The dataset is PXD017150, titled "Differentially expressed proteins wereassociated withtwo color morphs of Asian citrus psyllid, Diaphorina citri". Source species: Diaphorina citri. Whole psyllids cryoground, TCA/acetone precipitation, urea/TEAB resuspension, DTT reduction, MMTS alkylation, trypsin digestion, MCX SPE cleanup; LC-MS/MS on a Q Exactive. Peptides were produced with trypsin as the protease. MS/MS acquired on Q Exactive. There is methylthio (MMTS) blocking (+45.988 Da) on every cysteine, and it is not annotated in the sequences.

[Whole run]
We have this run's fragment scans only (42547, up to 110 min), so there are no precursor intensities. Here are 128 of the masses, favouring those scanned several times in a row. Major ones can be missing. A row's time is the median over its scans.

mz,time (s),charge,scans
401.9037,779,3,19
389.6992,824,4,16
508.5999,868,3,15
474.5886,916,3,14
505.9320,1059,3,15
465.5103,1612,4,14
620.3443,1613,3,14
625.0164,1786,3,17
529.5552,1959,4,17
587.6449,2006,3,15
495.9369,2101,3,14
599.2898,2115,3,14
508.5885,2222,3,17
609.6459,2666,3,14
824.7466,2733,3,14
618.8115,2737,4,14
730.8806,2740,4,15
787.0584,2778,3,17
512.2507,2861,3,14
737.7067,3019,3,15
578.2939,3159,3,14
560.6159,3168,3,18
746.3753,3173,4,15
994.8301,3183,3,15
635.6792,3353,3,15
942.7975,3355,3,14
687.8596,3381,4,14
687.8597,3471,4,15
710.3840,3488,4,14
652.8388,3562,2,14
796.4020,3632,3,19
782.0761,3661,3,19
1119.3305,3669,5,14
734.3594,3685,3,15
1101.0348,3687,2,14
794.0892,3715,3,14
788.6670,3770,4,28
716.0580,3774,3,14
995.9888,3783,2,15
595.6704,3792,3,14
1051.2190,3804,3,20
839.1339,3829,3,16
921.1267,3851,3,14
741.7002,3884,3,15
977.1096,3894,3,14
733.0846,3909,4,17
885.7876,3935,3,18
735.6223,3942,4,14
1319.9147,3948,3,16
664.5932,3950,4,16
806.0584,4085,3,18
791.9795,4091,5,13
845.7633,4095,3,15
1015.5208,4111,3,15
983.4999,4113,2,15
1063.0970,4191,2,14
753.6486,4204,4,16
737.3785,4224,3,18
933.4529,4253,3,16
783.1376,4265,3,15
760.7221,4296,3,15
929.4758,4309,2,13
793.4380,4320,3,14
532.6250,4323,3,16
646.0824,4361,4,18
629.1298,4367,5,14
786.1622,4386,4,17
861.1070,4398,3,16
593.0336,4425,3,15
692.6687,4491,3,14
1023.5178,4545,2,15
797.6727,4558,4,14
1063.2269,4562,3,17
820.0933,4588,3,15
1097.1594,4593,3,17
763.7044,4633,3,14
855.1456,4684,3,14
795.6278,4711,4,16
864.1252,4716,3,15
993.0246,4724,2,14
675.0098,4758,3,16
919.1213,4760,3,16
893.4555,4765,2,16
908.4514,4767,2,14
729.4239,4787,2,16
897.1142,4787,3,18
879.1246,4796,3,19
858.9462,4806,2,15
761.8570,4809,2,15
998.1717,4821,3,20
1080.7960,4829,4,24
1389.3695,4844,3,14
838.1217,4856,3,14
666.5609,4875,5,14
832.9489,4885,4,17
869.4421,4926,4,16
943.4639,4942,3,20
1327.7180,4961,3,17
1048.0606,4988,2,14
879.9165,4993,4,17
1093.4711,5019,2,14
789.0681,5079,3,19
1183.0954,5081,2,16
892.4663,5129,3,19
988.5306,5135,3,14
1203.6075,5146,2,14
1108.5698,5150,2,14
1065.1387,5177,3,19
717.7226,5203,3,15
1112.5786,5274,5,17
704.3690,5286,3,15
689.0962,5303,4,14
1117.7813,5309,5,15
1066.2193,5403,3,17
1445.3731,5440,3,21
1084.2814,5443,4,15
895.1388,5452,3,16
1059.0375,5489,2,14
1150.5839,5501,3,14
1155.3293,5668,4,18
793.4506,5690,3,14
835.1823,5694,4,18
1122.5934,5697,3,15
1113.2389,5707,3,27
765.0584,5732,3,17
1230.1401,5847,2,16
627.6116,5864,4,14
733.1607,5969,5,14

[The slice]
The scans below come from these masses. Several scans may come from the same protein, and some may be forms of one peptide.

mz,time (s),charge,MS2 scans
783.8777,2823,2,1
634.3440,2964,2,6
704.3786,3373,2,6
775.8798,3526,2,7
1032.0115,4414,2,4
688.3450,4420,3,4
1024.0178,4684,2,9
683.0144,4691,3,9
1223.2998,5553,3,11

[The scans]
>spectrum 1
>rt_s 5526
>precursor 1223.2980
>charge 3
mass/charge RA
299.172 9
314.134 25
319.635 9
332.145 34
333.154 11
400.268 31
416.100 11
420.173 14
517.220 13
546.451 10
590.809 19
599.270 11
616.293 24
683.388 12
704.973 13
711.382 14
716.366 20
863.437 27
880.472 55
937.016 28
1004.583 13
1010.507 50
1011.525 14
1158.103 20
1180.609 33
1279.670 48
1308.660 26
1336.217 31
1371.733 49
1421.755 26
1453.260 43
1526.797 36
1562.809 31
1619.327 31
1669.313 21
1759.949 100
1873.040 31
Potential peptides:
  TTEVNAFYALNENSIQLPAGILQGIFFSNDRPK | almost certain, 99%
Peak labels: 1759.949 is y(16) | 880.472 is y(16)²⁺ | 1010.507 is y(8) | 1371.733 is y(25)²⁺ | 1279.670 is y(23)²⁺ | 1453.260 is y(26)²⁺ | 1526.797 is y(27)²⁺ | 332.145 is b(3) | 1180.609 is y(10) | 1873.040 is y(17) | 1336.217 is y(24)²⁺ | 400.268 is y(3) | 1619.327 is y(29)²⁺ | 937.016 is y(17)²⁺ | 863.437 is y(7) | 1308.660 is y(11) | 1421.755 is y(12) | 314.134 is b(3)-H2O | 616.293 is b(6) | 716.366 is y(6) | 590.809 is y(10)²⁺ | 711.382 is y(12)²⁺ | 333.154 is internal NAF | 599.270 is b(6)-NH3 | 299.172 is internal ALN

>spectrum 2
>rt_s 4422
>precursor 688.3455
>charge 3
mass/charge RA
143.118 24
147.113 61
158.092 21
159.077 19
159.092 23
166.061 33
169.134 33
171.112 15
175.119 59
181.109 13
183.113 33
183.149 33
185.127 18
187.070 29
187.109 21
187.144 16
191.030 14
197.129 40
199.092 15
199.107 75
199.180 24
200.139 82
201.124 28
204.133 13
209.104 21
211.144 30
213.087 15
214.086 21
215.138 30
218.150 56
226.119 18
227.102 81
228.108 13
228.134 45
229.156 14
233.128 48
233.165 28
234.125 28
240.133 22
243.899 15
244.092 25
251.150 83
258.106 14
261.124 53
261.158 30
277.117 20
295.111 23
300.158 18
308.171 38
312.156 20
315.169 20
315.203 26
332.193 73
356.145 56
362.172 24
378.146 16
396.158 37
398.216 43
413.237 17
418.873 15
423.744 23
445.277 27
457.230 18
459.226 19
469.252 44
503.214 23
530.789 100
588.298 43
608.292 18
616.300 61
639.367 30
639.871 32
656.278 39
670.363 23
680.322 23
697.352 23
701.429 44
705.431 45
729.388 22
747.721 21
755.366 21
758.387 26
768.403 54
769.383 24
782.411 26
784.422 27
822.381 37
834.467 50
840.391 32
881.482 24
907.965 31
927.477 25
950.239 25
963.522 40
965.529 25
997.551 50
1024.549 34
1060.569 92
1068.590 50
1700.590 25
Potential peptides:
  FM(ox)TPYIAYPEEFLINAK | almost certain, 99%
Peak labels: 530.789 is y(9)²⁺ | 1060.569 is y(9) | 200.139 is y(2)-H2O | 332.193 is y(3) | 616.300 is internal PEEFL | 147.113 is y(1) | 356.145 is internal PEE | 218.150 is y(2) | 834.467 is y(7) | 705.431 is y(6) | 963.522 is y(8) | 656.278 is b(5) | 396.158 is b(3) | 822.381 is b(7)-H2O | 840.391 is b(7) | 201.124 is y(2)-NH3 | 445.277 is y(4) | 362.172 is internal TPY | 295.111 is b(2) | 503.214 is internal PEEF | 729.388 is internal PEEFLI | 315.169 is y(3)-NH3 | 378.146 is b(3)-H2O

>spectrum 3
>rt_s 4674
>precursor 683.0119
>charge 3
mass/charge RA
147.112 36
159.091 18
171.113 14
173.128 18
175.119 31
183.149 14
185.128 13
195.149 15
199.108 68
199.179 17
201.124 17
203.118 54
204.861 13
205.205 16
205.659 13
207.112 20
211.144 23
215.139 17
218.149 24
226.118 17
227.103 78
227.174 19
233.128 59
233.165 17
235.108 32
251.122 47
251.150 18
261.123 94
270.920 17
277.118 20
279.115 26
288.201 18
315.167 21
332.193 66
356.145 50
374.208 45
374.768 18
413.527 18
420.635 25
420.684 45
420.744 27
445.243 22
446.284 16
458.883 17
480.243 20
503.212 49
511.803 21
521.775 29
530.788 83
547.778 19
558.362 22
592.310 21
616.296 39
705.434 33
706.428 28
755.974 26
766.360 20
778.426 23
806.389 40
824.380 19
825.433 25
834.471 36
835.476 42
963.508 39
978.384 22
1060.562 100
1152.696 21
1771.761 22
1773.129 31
Relative to scan 2, the neutral mass is about 16.00 Da lighter. The peaks in common include scan 2's y(1), y(2), y(3), y(6), y(7), y(8), y(9) and y(9)²⁺. Moved by the same mass: that scan's b(2) to 279.115.
Potential peptides:
  FMTPYIAYPEEFLINAK | almost certain, 99%
Peak labels: 1060.562 is y(9) | 530.788 is y(9)²⁺ | 332.193 is y(3) | 356.145 is internal PEE | 503.212 is internal PEEF | 251.122 is a(2) | 374.208 is internal PYI | 806.389 is b(7)-H2O | 616.296 is internal PEEFL | 963.508 is y(8) | 147.112 is y(1) | 834.471 is y(7) | 705.434 is y(6) | 521.775 is y(9)-H2O²⁺ | 279.115 is b(2) | 825.433 is y(14)-H2O²⁺ | 218.149 is y(2) | 445.243 is internal PYIA | 558.362 is y(5) | 315.167 is y(3)-NH3 | 201.124 is y(2)-NH3

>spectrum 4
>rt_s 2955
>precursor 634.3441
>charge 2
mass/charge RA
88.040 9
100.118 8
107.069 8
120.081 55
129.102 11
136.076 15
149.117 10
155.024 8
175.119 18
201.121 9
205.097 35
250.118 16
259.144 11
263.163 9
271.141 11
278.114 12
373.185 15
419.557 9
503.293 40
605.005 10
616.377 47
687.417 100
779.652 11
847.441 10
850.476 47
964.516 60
Potential peptides:
  FGVNYAISQLR | almost certain, 99%
Peak labels: 687.417 is y(6) | 964.516 is y(8) | 120.081 is imm. F | 850.476 is y(7) | 616.377 is y(5) | 503.293 is y(4) | 205.097 is b(2) | 175.119 is y(1) | 250.118 is internal NY-CO | 136.076 is imm. Y | 278.114 is internal NY | 271.141 is internal GVN

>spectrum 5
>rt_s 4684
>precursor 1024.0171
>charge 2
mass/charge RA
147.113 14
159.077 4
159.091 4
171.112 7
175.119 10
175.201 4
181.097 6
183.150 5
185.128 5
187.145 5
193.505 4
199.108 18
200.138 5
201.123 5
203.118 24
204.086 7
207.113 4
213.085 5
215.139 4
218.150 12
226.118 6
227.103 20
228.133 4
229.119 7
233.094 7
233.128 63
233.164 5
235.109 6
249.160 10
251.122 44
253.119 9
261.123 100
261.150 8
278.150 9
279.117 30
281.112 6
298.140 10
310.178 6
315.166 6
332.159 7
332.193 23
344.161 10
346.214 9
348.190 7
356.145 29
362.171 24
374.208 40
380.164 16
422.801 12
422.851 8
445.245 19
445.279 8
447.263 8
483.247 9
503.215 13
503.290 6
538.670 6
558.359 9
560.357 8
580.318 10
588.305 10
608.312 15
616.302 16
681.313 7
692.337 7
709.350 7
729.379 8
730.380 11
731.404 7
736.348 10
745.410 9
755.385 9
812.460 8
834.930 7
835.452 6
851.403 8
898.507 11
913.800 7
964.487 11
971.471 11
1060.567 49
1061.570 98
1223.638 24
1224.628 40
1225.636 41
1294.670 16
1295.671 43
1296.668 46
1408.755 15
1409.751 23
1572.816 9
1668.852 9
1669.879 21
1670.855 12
Same neutral mass as scan 3, in a different charge state and at about the same time. Shared peaks include that scan's b(2), y(1), y(2), y(3), y(5) and y(9).
Potential peptides:
  FMTPYIAYPEEFLINAK | almost certain, 99%
Peak labels: 1060.567 is y(9) | 251.122 is a(2) | 279.117 is b(2) | 1223.638 is y(10) | 332.193 is y(3) | 1294.670 is y(11) | 380.164 is b(3) | 147.113 is y(1) | 218.150 is y(2) | 558.359 is y(5) | 445.279 is y(4) | 315.166 is y(3)-NH3 | 200.138 is y(2)-H2O | 201.123 is y(2)-NH3

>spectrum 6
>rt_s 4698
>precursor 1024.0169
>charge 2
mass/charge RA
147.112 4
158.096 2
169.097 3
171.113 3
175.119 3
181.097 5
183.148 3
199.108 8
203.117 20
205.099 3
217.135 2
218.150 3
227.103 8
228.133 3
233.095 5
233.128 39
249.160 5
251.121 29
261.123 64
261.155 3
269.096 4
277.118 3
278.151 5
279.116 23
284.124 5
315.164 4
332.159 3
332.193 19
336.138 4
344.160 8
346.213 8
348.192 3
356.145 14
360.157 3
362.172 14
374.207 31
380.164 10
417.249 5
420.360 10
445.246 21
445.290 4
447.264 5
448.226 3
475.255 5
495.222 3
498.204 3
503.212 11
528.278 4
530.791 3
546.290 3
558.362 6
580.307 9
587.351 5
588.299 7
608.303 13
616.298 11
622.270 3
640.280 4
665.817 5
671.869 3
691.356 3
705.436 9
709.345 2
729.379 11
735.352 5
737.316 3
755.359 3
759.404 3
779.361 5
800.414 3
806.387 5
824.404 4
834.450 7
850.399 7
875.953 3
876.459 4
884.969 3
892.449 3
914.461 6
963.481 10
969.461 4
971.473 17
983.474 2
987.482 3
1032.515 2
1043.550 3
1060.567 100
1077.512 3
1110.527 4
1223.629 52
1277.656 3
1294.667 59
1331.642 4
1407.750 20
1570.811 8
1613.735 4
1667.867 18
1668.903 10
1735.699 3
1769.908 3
The same precursor as scan 5 and at about the same time. Shared peaks include that scan's b(3), y(1), y(2), y(3), y(5), y(9), y(10) and y(11).
Potential peptides:
  FMTPYIAYPEEFLINAK | almost certain, 99%
Peak labels: 1060.567 is y(9) | 261.123 is internal PY | 1294.667 is y(11) | 1223.629 is y(10) | 233.128 is internal PY-CO | 374.207 is internal PYI | 251.121 is a(2) | 279.116 is b(2) | 445.246 is internal PYIA | 1407.750 is y(12) | 332.193 is y(3) | 1667.867 is y(14) | 362.172 is internal TPY | 356.145 is internal PEE | 616.298 is internal PEEFL | 729.379 is internal PEEFLI | 503.212 is internal PEEF | 380.164 is b(3) | 705.436 is y(6) | 344.160 is internal TPY-H2O | 199.108 is internal TP | 1570.811 is y(13) | 227.103 is internal PE | 558.362 is y(5) | 735.352 is b(6)-H2O | 475.255 is internal TPYI | 233.095 is internal MT | 181.097 is internal TP-H2O | 806.387 is b(7)-H2O | 640.280 is b(5) | 315.164 is y(3)-NH3 | 824.404 is b(7) | 876.459 is y(15)-H2O²⁺+i | 147.112 is y(1) | 969.461 is b(8)-H2O | 1043.550 is y(9)-NH3 | 332.159 is internal AYP | 218.150 is y(2) | 884.969 is y(15)²⁺ | 171.113 is internal TP-CO | 875.953 is y(15)-H2O²⁺ | 530.791 is y(9)²⁺ | 228.133 is internal IN | 205.099 is internal MT-CO | 348.192 is internal YIA | 277.118 is internal EF | 622.270 is b(5)-H2O

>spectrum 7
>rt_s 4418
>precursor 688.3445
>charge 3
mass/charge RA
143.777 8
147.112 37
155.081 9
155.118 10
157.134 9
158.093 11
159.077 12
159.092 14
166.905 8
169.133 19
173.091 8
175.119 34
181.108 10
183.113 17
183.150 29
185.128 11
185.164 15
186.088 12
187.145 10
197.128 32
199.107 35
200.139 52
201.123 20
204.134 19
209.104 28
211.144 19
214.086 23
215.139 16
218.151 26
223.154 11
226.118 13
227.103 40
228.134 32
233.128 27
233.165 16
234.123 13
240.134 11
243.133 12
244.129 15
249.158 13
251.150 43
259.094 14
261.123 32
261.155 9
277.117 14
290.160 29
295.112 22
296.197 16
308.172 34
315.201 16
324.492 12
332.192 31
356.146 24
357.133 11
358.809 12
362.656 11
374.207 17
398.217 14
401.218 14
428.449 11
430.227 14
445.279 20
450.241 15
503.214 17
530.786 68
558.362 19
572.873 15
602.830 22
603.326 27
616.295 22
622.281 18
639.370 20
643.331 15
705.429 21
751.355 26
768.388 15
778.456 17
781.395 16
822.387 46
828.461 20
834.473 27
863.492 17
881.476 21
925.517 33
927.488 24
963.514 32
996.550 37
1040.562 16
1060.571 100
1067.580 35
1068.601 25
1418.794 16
Same precursor as scan 2 and at about the same time. Shared peaks include that scan's y(2), y(3), y(4), y(6), y(7), y(8), y(9) and y(9)²⁺.
Potential peptides:
  FM(ox)TPYIAYPEEFLINAK | almost certain, 99%
Peak labels: 1060.571 is y(9) | 530.786 is y(9)²⁺ | 200.139 is y(2)-H2O | 822.387 is b(7)-H2O | 147.112 is y(1) | 963.514 is y(8) | 332.192 is y(3) | 834.473 is y(7) | 751.355 is b(6)-H2O | 218.151 is y(2) | 356.146 is internal PEE | 295.112 is b(2) | 616.295 is internal PEEFL | 705.429 is y(6) | 201.123 is y(2)-NH3 | 445.279 is y(4) | 558.362 is y(5) | 374.207 is internal PYI | 503.214 is internal PEEF

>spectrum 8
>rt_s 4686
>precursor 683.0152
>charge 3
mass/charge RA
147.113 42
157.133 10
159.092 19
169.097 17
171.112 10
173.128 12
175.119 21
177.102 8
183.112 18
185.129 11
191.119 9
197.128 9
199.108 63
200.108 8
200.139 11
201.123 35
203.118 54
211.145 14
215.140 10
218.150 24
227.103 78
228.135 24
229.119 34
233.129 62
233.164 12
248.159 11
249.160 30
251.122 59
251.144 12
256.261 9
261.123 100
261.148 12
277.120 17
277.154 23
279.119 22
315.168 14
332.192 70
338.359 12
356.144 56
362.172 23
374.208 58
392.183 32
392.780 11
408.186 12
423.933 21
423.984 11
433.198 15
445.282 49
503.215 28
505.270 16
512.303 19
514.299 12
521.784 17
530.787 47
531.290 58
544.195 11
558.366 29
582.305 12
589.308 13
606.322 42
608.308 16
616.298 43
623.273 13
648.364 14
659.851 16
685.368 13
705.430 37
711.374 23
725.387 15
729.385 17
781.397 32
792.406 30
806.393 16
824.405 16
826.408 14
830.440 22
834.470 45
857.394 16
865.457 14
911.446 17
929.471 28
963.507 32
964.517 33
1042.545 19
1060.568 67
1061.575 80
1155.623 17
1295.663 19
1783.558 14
Same neutral mass as scan 5, at another charge and at about the same time. The peaks in common include scan 5's b(2), y(1), y(2), y(3), y(4), y(5) and y(9).
Potential peptides:
  FMTPYIAYPEEFLINAK | almost certain, 99%
Peak labels: 1061.575 is y(9)+i | 332.192 is y(3) | 1060.568 is y(9) | 251.122 is a(2) | 531.290 is y(9)²⁺+i | 374.208 is internal PYI | 356.144 is internal PEE | 445.282 is y(4) | 530.787 is y(9)²⁺ | 834.470 is y(7) | 616.298 is internal PEEFL | 147.113 is y(1) | 705.430 is y(6) | 201.123 is y(2)-NH3 | 964.517 is y(8)+i | 963.507 is y(8) | 558.366 is y(5) | 503.215 is internal PEEF | 218.150 is y(2) | 362.172 is internal TPY | 279.119 is b(2) | 1042.545 is y(9)-H2O | 729.385 is internal PEEFLI | 521.784 is y(9)-H2O²⁺ | 806.393 is b(7)-H2O | 824.405 is b(7) | 608.308 is internal PYIAY | 315.168 is y(3)-NH3 | 200.139 is y(2)-H2O

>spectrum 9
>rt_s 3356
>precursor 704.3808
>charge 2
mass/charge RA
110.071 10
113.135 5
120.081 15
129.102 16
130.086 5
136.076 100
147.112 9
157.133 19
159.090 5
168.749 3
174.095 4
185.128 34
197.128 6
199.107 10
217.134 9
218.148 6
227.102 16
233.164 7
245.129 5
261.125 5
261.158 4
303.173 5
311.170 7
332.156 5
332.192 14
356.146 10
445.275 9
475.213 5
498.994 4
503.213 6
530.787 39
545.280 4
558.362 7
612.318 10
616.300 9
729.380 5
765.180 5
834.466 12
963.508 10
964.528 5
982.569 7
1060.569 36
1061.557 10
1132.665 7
Against scan 3, the neutral mass is about 639.27 Da lighter. The peaks in common include that scan's y(1), y(2), y(3), y(5), y(7), y(8), y(9) and y(9)²⁺.
Potential peptides:
  IAYPEEFLINAK | almost certain, 99%
Peak labels: 136.076 is imm. Y | 530.787 is y(9)²⁺ | 1060.569 is y(9) | 185.128 is b(2) | 157.133 is a(2) | 129.102 is y(1)-H2O | 227.102 is internal PE | 120.081 is imm. F | 332.192 is y(3) | 834.466 is y(7) | 612.318 is y(10)²⁺ | 356.146 is internal PEE | 963.508 is y(8) | 199.107 is internal PE-CO | 445.275 is y(4) | 616.300 is internal PEEFL | 147.112 is y(1) | 233.164 is internal FL-CO | 558.362 is y(5) | 503.213 is internal PEEF | 218.148 is y(2) | 729.380 is internal PEEFLI | 130.086 is y(1)-NH3 | 261.158 is internal FL

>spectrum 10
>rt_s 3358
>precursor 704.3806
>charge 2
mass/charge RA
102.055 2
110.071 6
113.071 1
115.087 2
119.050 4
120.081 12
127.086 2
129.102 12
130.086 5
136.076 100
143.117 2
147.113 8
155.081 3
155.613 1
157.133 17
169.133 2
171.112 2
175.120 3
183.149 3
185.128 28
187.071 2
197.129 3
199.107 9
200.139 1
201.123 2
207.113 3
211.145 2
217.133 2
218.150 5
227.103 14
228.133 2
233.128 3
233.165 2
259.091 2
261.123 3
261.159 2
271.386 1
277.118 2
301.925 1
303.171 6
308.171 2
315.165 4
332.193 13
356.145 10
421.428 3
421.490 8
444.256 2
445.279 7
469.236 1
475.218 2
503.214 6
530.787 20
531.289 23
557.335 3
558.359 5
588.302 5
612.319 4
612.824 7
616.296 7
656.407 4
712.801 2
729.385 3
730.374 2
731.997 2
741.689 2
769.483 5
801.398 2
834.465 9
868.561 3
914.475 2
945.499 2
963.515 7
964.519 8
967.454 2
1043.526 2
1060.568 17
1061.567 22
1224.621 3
The same precursor as scan 9 and at about the same time. Shared peaks include that scan's y(3), y(4), y(5), y(7), y(8), y(9), y(9)²⁺ and y(10)²⁺.
Potential peptides:
  IAYPEEFLINAK | almost certain, 99%
Peak labels: 136.076 is imm. Y | 185.128 is b(2) | 531.289 is y(9)²⁺+i | 1061.567 is y(9)+i | 530.787 is y(9)²⁺ | 157.133 is a(2) | 1060.568 is y(9) | 227.103 is internal PE | 332.193 is y(3) | 120.081 is imm. F | 129.102 is y(1)-H2O | 356.145 is internal PEE | 199.107 is internal PE-CO | 834.465 is y(7) | 147.113 is y(1) | 616.296 is internal PEEFL | 445.279 is y(4) | 963.515 is y(8) | 503.214 is internal PEEF | 130.086 is y(1)-NH3 | 218.150 is y(2) | 558.359 is y(5) | 315.165 is y(3)-NH3 | 612.319 is y(10)²⁺ | 233.128 is internal YP-CO | 729.385 is internal PEEFLI | 261.123 is internal YP | 261.159 is internal FL | 102.055 is imm. E | 201.123 is y(2)-NH3 | 277.118 is internal EF | 228.133 is internal IN | 233.165 is internal FL-CO | 259.091 is internal EE | 945.499 is y(8)-H2O | 200.139 is y(2)-H2O

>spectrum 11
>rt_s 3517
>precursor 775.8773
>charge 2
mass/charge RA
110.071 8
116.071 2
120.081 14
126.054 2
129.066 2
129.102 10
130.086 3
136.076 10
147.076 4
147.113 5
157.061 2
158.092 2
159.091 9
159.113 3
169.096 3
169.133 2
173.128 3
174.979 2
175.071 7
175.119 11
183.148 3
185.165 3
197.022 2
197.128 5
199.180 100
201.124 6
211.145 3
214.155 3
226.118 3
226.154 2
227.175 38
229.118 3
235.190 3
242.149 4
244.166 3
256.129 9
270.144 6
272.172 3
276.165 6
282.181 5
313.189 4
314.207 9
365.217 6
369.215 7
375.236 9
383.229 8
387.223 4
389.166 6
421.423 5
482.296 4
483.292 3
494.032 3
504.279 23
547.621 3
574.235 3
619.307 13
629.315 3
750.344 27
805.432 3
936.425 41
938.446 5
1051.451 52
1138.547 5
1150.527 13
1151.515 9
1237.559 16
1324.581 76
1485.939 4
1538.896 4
Potential peptides:
  IISSVDWMDEVTR | more likely than not, 65%
  ILSSVDWMDEVTR | less likely, 35%
Mass alone cannot separate the I and L versions.
Peak labels (first sequence): 199.180 is a(2) | 1324.581 is y(11) | 1051.451 is y(8) | 936.425 is y(7) | 227.175 is b(2) | 750.344 is y(6) | 504.279 is y(4) | 1237.559 is y(10) | 1150.527 is y(9) | 619.307 is y(5) | 175.119 is y(1) | 375.236 is y(3) | 314.207 is b(3) | 159.091 is imm. W | 383.229 is b(4)-H2O | 175.071 is internal SS | 201.124 is internal IS | 389.166 is internal SSVD | 276.165 is y(2) | 387.223 is internal ISSV | 482.296 is b(5)-H2O | 147.076 is internal SS-CO | 173.128 is internal IS-CO | 229.118 is internal EV | 158.092 is y(1)-NH3 | 157.061 is internal SS-H2O

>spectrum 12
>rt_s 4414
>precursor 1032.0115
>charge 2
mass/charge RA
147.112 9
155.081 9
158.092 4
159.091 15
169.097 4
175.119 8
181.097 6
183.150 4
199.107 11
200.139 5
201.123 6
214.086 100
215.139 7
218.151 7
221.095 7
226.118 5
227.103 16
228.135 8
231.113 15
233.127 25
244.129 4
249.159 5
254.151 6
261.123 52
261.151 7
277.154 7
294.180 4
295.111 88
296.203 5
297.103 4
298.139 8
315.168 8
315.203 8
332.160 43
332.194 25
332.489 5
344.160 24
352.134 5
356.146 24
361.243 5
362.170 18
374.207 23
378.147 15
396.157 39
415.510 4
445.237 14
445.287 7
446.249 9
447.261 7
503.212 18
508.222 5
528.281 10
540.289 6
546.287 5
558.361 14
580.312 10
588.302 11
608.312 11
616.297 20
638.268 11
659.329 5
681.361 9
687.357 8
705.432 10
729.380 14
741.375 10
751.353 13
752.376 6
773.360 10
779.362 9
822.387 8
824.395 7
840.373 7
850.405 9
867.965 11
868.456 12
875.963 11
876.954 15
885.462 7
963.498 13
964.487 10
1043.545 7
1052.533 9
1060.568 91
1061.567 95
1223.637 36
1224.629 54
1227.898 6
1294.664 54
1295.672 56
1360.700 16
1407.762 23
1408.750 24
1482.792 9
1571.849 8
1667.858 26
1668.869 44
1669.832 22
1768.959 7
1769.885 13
Same neutral mass as scan 7, at another charge and at about the same time. Recurring here: scan 7's b(2), y(1), y(2), y(3), y(5), y(6), y(8) and y(9).
Potential peptides:
  FM(ox)TPYIAYPEEFLINAK | almost certain, 99%
Peak labels: 1061.567 is y(9)+i | 1060.568 is y(9) | 295.111 is b(2) | 1295.672 is y(11)+i | 1294.664 is y(11) | 1668.869 is y(14)+i | 332.160 is b(3)-CH4SO | 396.157 is b(3) | 1223.637 is y(10) | 1667.858 is y(14) | 332.194 is y(3) | 356.146 is internal PEE | 344.160 is internal TPY-H2O | 374.207 is internal PYI | 1407.762 is y(12) | 616.297 is internal PEEFL | 362.170 is internal TPY | 503.212 is internal PEEF | 231.113 is b(2)-CH4SO | 378.147 is b(3)-H2O | 729.380 is internal PEEFLI | 558.361 is y(5) | 751.353 is b(6)-H2O | 963.498 is y(8) | 875.963 is y(15)-H2O²⁺ | 608.312 is internal PYIAY | 638.268 is b(5)-H2O | 705.432 is y(6) | 147.112 is y(1) | 315.168 is y(3)-NH3 | 822.387 is b(7)-H2O | 218.151 is y(2) | 1043.545 is y(9)-NH3 | 201.123 is y(2)-NH3 | 200.139 is y(2)-H2O

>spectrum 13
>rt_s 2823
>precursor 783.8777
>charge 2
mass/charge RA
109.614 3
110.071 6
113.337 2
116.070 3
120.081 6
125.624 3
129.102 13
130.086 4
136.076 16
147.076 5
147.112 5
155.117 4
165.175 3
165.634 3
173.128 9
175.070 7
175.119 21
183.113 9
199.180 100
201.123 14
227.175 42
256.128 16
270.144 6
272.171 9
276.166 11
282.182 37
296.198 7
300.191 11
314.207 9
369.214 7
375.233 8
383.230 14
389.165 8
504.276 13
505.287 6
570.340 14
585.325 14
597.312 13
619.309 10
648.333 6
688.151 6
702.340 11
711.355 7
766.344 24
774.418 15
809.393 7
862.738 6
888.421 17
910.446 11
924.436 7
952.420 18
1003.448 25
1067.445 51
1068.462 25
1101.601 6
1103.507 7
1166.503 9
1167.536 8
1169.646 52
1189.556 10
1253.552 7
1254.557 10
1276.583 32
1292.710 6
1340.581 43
Potential peptides:
  IISSVDWM(ox)DEVTR | more likely than not, 65%
  ILSSVDWM(ox)DEVTR | less likely, 35%
Mass alone cannot separate the I and L versions.
Peak labels (first sequence): 199.180 is a(2) | 1067.445 is y(8) | 1340.581 is y(11) | 227.175 is b(2) | 1276.583 is y(11)-CH4SO | 1003.448 is y(8)-CH4SO | 766.344 is y(6) | 175.119 is y(1) | 952.420 is y(7) | 888.421 is y(7)-CH4SO | 383.230 is b(4)-H2O | 201.123 is internal IS | 504.276 is y(4) | 276.166 is y(2) | 702.340 is y(6)-CH4SO | 619.309 is y(5) | 314.207 is b(3) | 173.128 is internal IS-CO | 1166.503 is y(9) | 183.113 is internal IS-H2O | 375.233 is y(3) | 389.165 is internal SSVD | 296.198 is b(3)-H2O | 175.070 is internal SS | 1253.552 is y(10) | 147.076 is internal SS-CO

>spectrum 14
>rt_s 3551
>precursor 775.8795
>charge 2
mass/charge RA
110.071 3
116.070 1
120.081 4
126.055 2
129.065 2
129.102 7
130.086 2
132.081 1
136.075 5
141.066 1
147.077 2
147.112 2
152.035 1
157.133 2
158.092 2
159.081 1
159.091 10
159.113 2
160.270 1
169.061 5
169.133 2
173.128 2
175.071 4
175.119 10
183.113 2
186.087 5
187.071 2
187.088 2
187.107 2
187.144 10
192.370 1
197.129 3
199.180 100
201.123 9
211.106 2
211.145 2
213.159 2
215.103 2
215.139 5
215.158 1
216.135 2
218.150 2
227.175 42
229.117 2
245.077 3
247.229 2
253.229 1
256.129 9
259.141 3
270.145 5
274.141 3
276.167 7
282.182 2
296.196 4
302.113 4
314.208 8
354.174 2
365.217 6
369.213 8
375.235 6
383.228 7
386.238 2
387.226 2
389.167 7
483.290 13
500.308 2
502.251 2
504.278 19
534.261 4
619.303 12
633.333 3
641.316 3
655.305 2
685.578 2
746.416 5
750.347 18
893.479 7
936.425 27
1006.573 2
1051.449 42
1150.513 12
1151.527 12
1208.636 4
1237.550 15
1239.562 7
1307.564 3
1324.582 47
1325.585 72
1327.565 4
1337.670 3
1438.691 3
Potential peptides:
  IISSVDWMDEVTR | more likely than not, 65%
  ILSSVDWMDEVTR | less likely, 35%
Mass alone cannot separate the I and L versions.
Peak labels (first sequence): 199.180 is a(2) | 1325.585 is y(11)+i | 1324.582 is y(11) | 227.175 is b(2) | 1051.449 is y(8) | 936.425 is y(7) | 504.278 is y(4) | 750.347 is y(6) | 1237.550 is y(10) | 619.303 is y(5) | 1151.527 is y(9)+i | 1150.513 is y(9) | 175.119 is y(1) | 159.091 is imm. W | 256.129 is internal SSV-H2O | 201.123 is internal IS | 314.208 is b(3) | 389.167 is internal SSVD | 383.228 is b(4)-H2O | 276.167 is y(2) | 375.235 is y(3) | 296.196 is b(3)-H2O | 175.071 is internal SS | 302.113 is internal DW | 1307.564 is y(11)-NH3 | 259.141 is y(2)-NH3 | 274.141 is internal SSV | 245.077 is internal DE | 387.226 is internal ISSV | 173.128 is internal IS-CO | 158.092 is y(1)-NH3 | 159.113 is internal SV-CO | 183.113 is internal IS-H2O | 147.077 is internal SS-CO | 229.117 is internal EV | 215.103 is internal VD | 500.308 is b(5) | 187.107 is internal SV | 211.106 is internal EV-H2O

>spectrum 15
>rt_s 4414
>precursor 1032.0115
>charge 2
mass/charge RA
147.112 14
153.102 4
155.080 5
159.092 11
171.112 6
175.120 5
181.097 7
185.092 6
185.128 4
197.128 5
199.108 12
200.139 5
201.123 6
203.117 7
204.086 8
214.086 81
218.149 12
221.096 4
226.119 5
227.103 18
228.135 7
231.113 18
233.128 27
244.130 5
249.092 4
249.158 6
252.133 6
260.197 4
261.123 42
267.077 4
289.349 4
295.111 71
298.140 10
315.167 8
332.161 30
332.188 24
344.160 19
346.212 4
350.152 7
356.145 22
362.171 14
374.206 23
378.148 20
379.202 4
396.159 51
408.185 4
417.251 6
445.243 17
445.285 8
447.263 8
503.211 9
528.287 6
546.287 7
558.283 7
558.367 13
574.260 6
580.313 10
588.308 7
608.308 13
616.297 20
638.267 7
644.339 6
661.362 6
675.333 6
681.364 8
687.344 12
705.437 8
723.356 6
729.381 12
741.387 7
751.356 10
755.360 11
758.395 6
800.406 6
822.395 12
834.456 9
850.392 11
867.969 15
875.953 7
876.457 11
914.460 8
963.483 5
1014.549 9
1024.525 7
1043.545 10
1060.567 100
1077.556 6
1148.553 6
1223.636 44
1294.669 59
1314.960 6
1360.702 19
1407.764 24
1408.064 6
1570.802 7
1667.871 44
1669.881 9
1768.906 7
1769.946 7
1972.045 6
Same precursor as scan 12 and at about the same time. The peaks in common include scan 12's y(3), y(5), y(6), y(9), y(10), y(11), y(12) and y(14).
Potential peptides:
  FM(ox)TPYIAYPEEFLINAK | almost certain, 99%
Peak labels: 1060.567 is y(9) | 295.111 is b(2) | 1294.669 is y(11) | 396.159 is b(3) | 1667.871 is y(14) | 1223.636 is y(10) | 261.123 is internal PY | 332.161 is b(3)-CH4SO | 233.128 is internal PY-CO | 332.188 is y(3) | 1407.764 is y(12) | 374.206 is internal PYI | 356.145 is internal PEE | 378.148 is b(3)-H2O | 616.297 is internal PEEFL | 344.160 is internal TPY-H2O | 227.103 is internal PE | 231.113 is b(2)-CH4SO | 445.243 is internal PYIA | 147.112 is y(1) | 362.171 is internal TPY | 608.308 is internal PYIAY | 558.367 is y(5) | 822.395 is b(7)-H2O | 199.108 is internal TP | 729.381 is internal PEEFLI | 218.149 is y(2) | 876.457 is y(15)-NH3²⁺ | 751.356 is b(6)-H2O | 1043.545 is y(9)-NH3 | 503.211 is internal PEEF | 834.456 is y(7) | 445.285 is y(4) | 315.167 is y(3)-NH3 | 705.437 is y(6) | 1768.906 is y(15) | 638.267 is b(5)-H2O | 181.097 is internal TP-H2O | 228.135 is internal IN | 1570.802 is y(13) | 875.953 is y(15)-H2O²⁺ | 171.112 is internal TP-CO | 201.123 is y(2)-NH3 | 200.139 is y(2)-H2O | 221.096 is internal M(ox)T-CO | 249.092 is internal M(ox)T | 185.128 is internal IA

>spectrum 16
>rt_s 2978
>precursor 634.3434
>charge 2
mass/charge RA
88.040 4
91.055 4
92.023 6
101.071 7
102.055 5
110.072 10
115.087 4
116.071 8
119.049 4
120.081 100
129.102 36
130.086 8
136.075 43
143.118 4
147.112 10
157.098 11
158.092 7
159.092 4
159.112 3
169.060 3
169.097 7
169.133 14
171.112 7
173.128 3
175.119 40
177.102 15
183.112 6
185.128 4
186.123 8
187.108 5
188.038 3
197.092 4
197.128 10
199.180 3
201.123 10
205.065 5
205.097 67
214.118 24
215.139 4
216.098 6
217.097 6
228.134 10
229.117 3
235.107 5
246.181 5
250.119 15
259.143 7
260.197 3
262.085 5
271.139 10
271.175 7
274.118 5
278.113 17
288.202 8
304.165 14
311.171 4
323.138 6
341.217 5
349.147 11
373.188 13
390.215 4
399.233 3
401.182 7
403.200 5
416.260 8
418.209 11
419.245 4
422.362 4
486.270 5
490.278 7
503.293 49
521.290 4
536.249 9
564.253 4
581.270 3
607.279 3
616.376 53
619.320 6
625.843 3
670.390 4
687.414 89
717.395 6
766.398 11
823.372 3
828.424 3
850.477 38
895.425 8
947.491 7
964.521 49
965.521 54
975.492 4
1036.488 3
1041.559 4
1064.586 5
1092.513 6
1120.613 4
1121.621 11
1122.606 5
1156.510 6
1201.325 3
The same precursor as scan 4 and at about the same time. The peaks in common include that scan's b(2), y(1), y(4), y(5), y(6), y(7) and y(8).
Potential peptides:
  FGVNYAISQLR | almost certain, 99%
Peak labels: 120.081 is imm. F | 687.414 is y(6) | 205.097 is b(2) | 965.521 is y(8)+i | 616.376 is y(5) | 964.521 is y(8) | 503.293 is y(4) | 136.075 is imm. Y | 175.119 is y(1) | 850.477 is y(7) | 129.102 is internal GV-CO | 214.118 is internal VN | 278.113 is internal NY | 250.119 is internal NY-CO | 177.102 is a(2) | 304.165 is b(3) | 418.209 is b(4) | 157.098 is internal GV | 271.139 is internal GVN | 201.123 is internal IS | 416.260 is y(3) | 288.202 is y(2) | 186.123 is internal VN-CO | 101.071 is imm. Q | 401.182 is b(4)-NH3 | 158.092 is y(1)-NH3 | 271.175 is y(2)-NH3 | 947.491 is y(8)-NH3 | 183.112 is internal IS-H2O | 216.098 is internal SQ | 486.270 is y(4)-NH3 | 235.107 is internal YA | 670.390 is y(6)-NH3 | 1120.613 is y(10) | 185.128 is internal AI | 390.215 is a(4) | 399.233 is y(3)-NH3 | 173.128 is internal IS-CO | 581.270 is b(5)

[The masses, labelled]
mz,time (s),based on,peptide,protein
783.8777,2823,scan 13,IISSVDWM(ox)DEVTR (I or L uncertain),Neprilysin-2-like (A0A1S3DE08)
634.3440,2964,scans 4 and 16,FGVNYAISQLR,Neprilysin-2-like (A0A1S3DE08)
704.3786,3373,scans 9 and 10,IAYPEEFLINAK,Neprilysin-2-like (A0A1S3DE08)
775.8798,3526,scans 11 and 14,IISSVDWMDEVTR (I or L uncertain),Neprilysin-2-like (A0A1S3DE08)
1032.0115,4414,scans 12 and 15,FM(ox)TPYIAYPEEFLINAK,Neprilysin-2-like (A0A1S3DE08)
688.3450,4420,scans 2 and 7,FM(ox)TPYIAYPEEFLINAK,Neprilysin-2-like (A0A1S3DE08)
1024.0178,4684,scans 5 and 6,FMTPYIAYPEEFLINAK,Neprilysin-2-like (A0A1S3DE08)
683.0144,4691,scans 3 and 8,FMTPYIAYPEEFLINAK,Neprilysin-2-like (A0A1S3DE08)
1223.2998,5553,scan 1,TTEVNAFYALNENSIQLPAGILQGIFFSNDRPK,Neprilysin-2-like (A0A1S3DE08)

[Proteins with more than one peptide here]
- Scans 1, 2, 3, 4, 5, 6, 7, 8, 9, 10, 11, 12, 13, 14, 15 and 16: 5 peptides of Neprilysin-2-like (LOC103516775, A0A1S3DE08). These scans cover residues 416-428, 437-453, 478-488 and 502-534 of its 657 residues.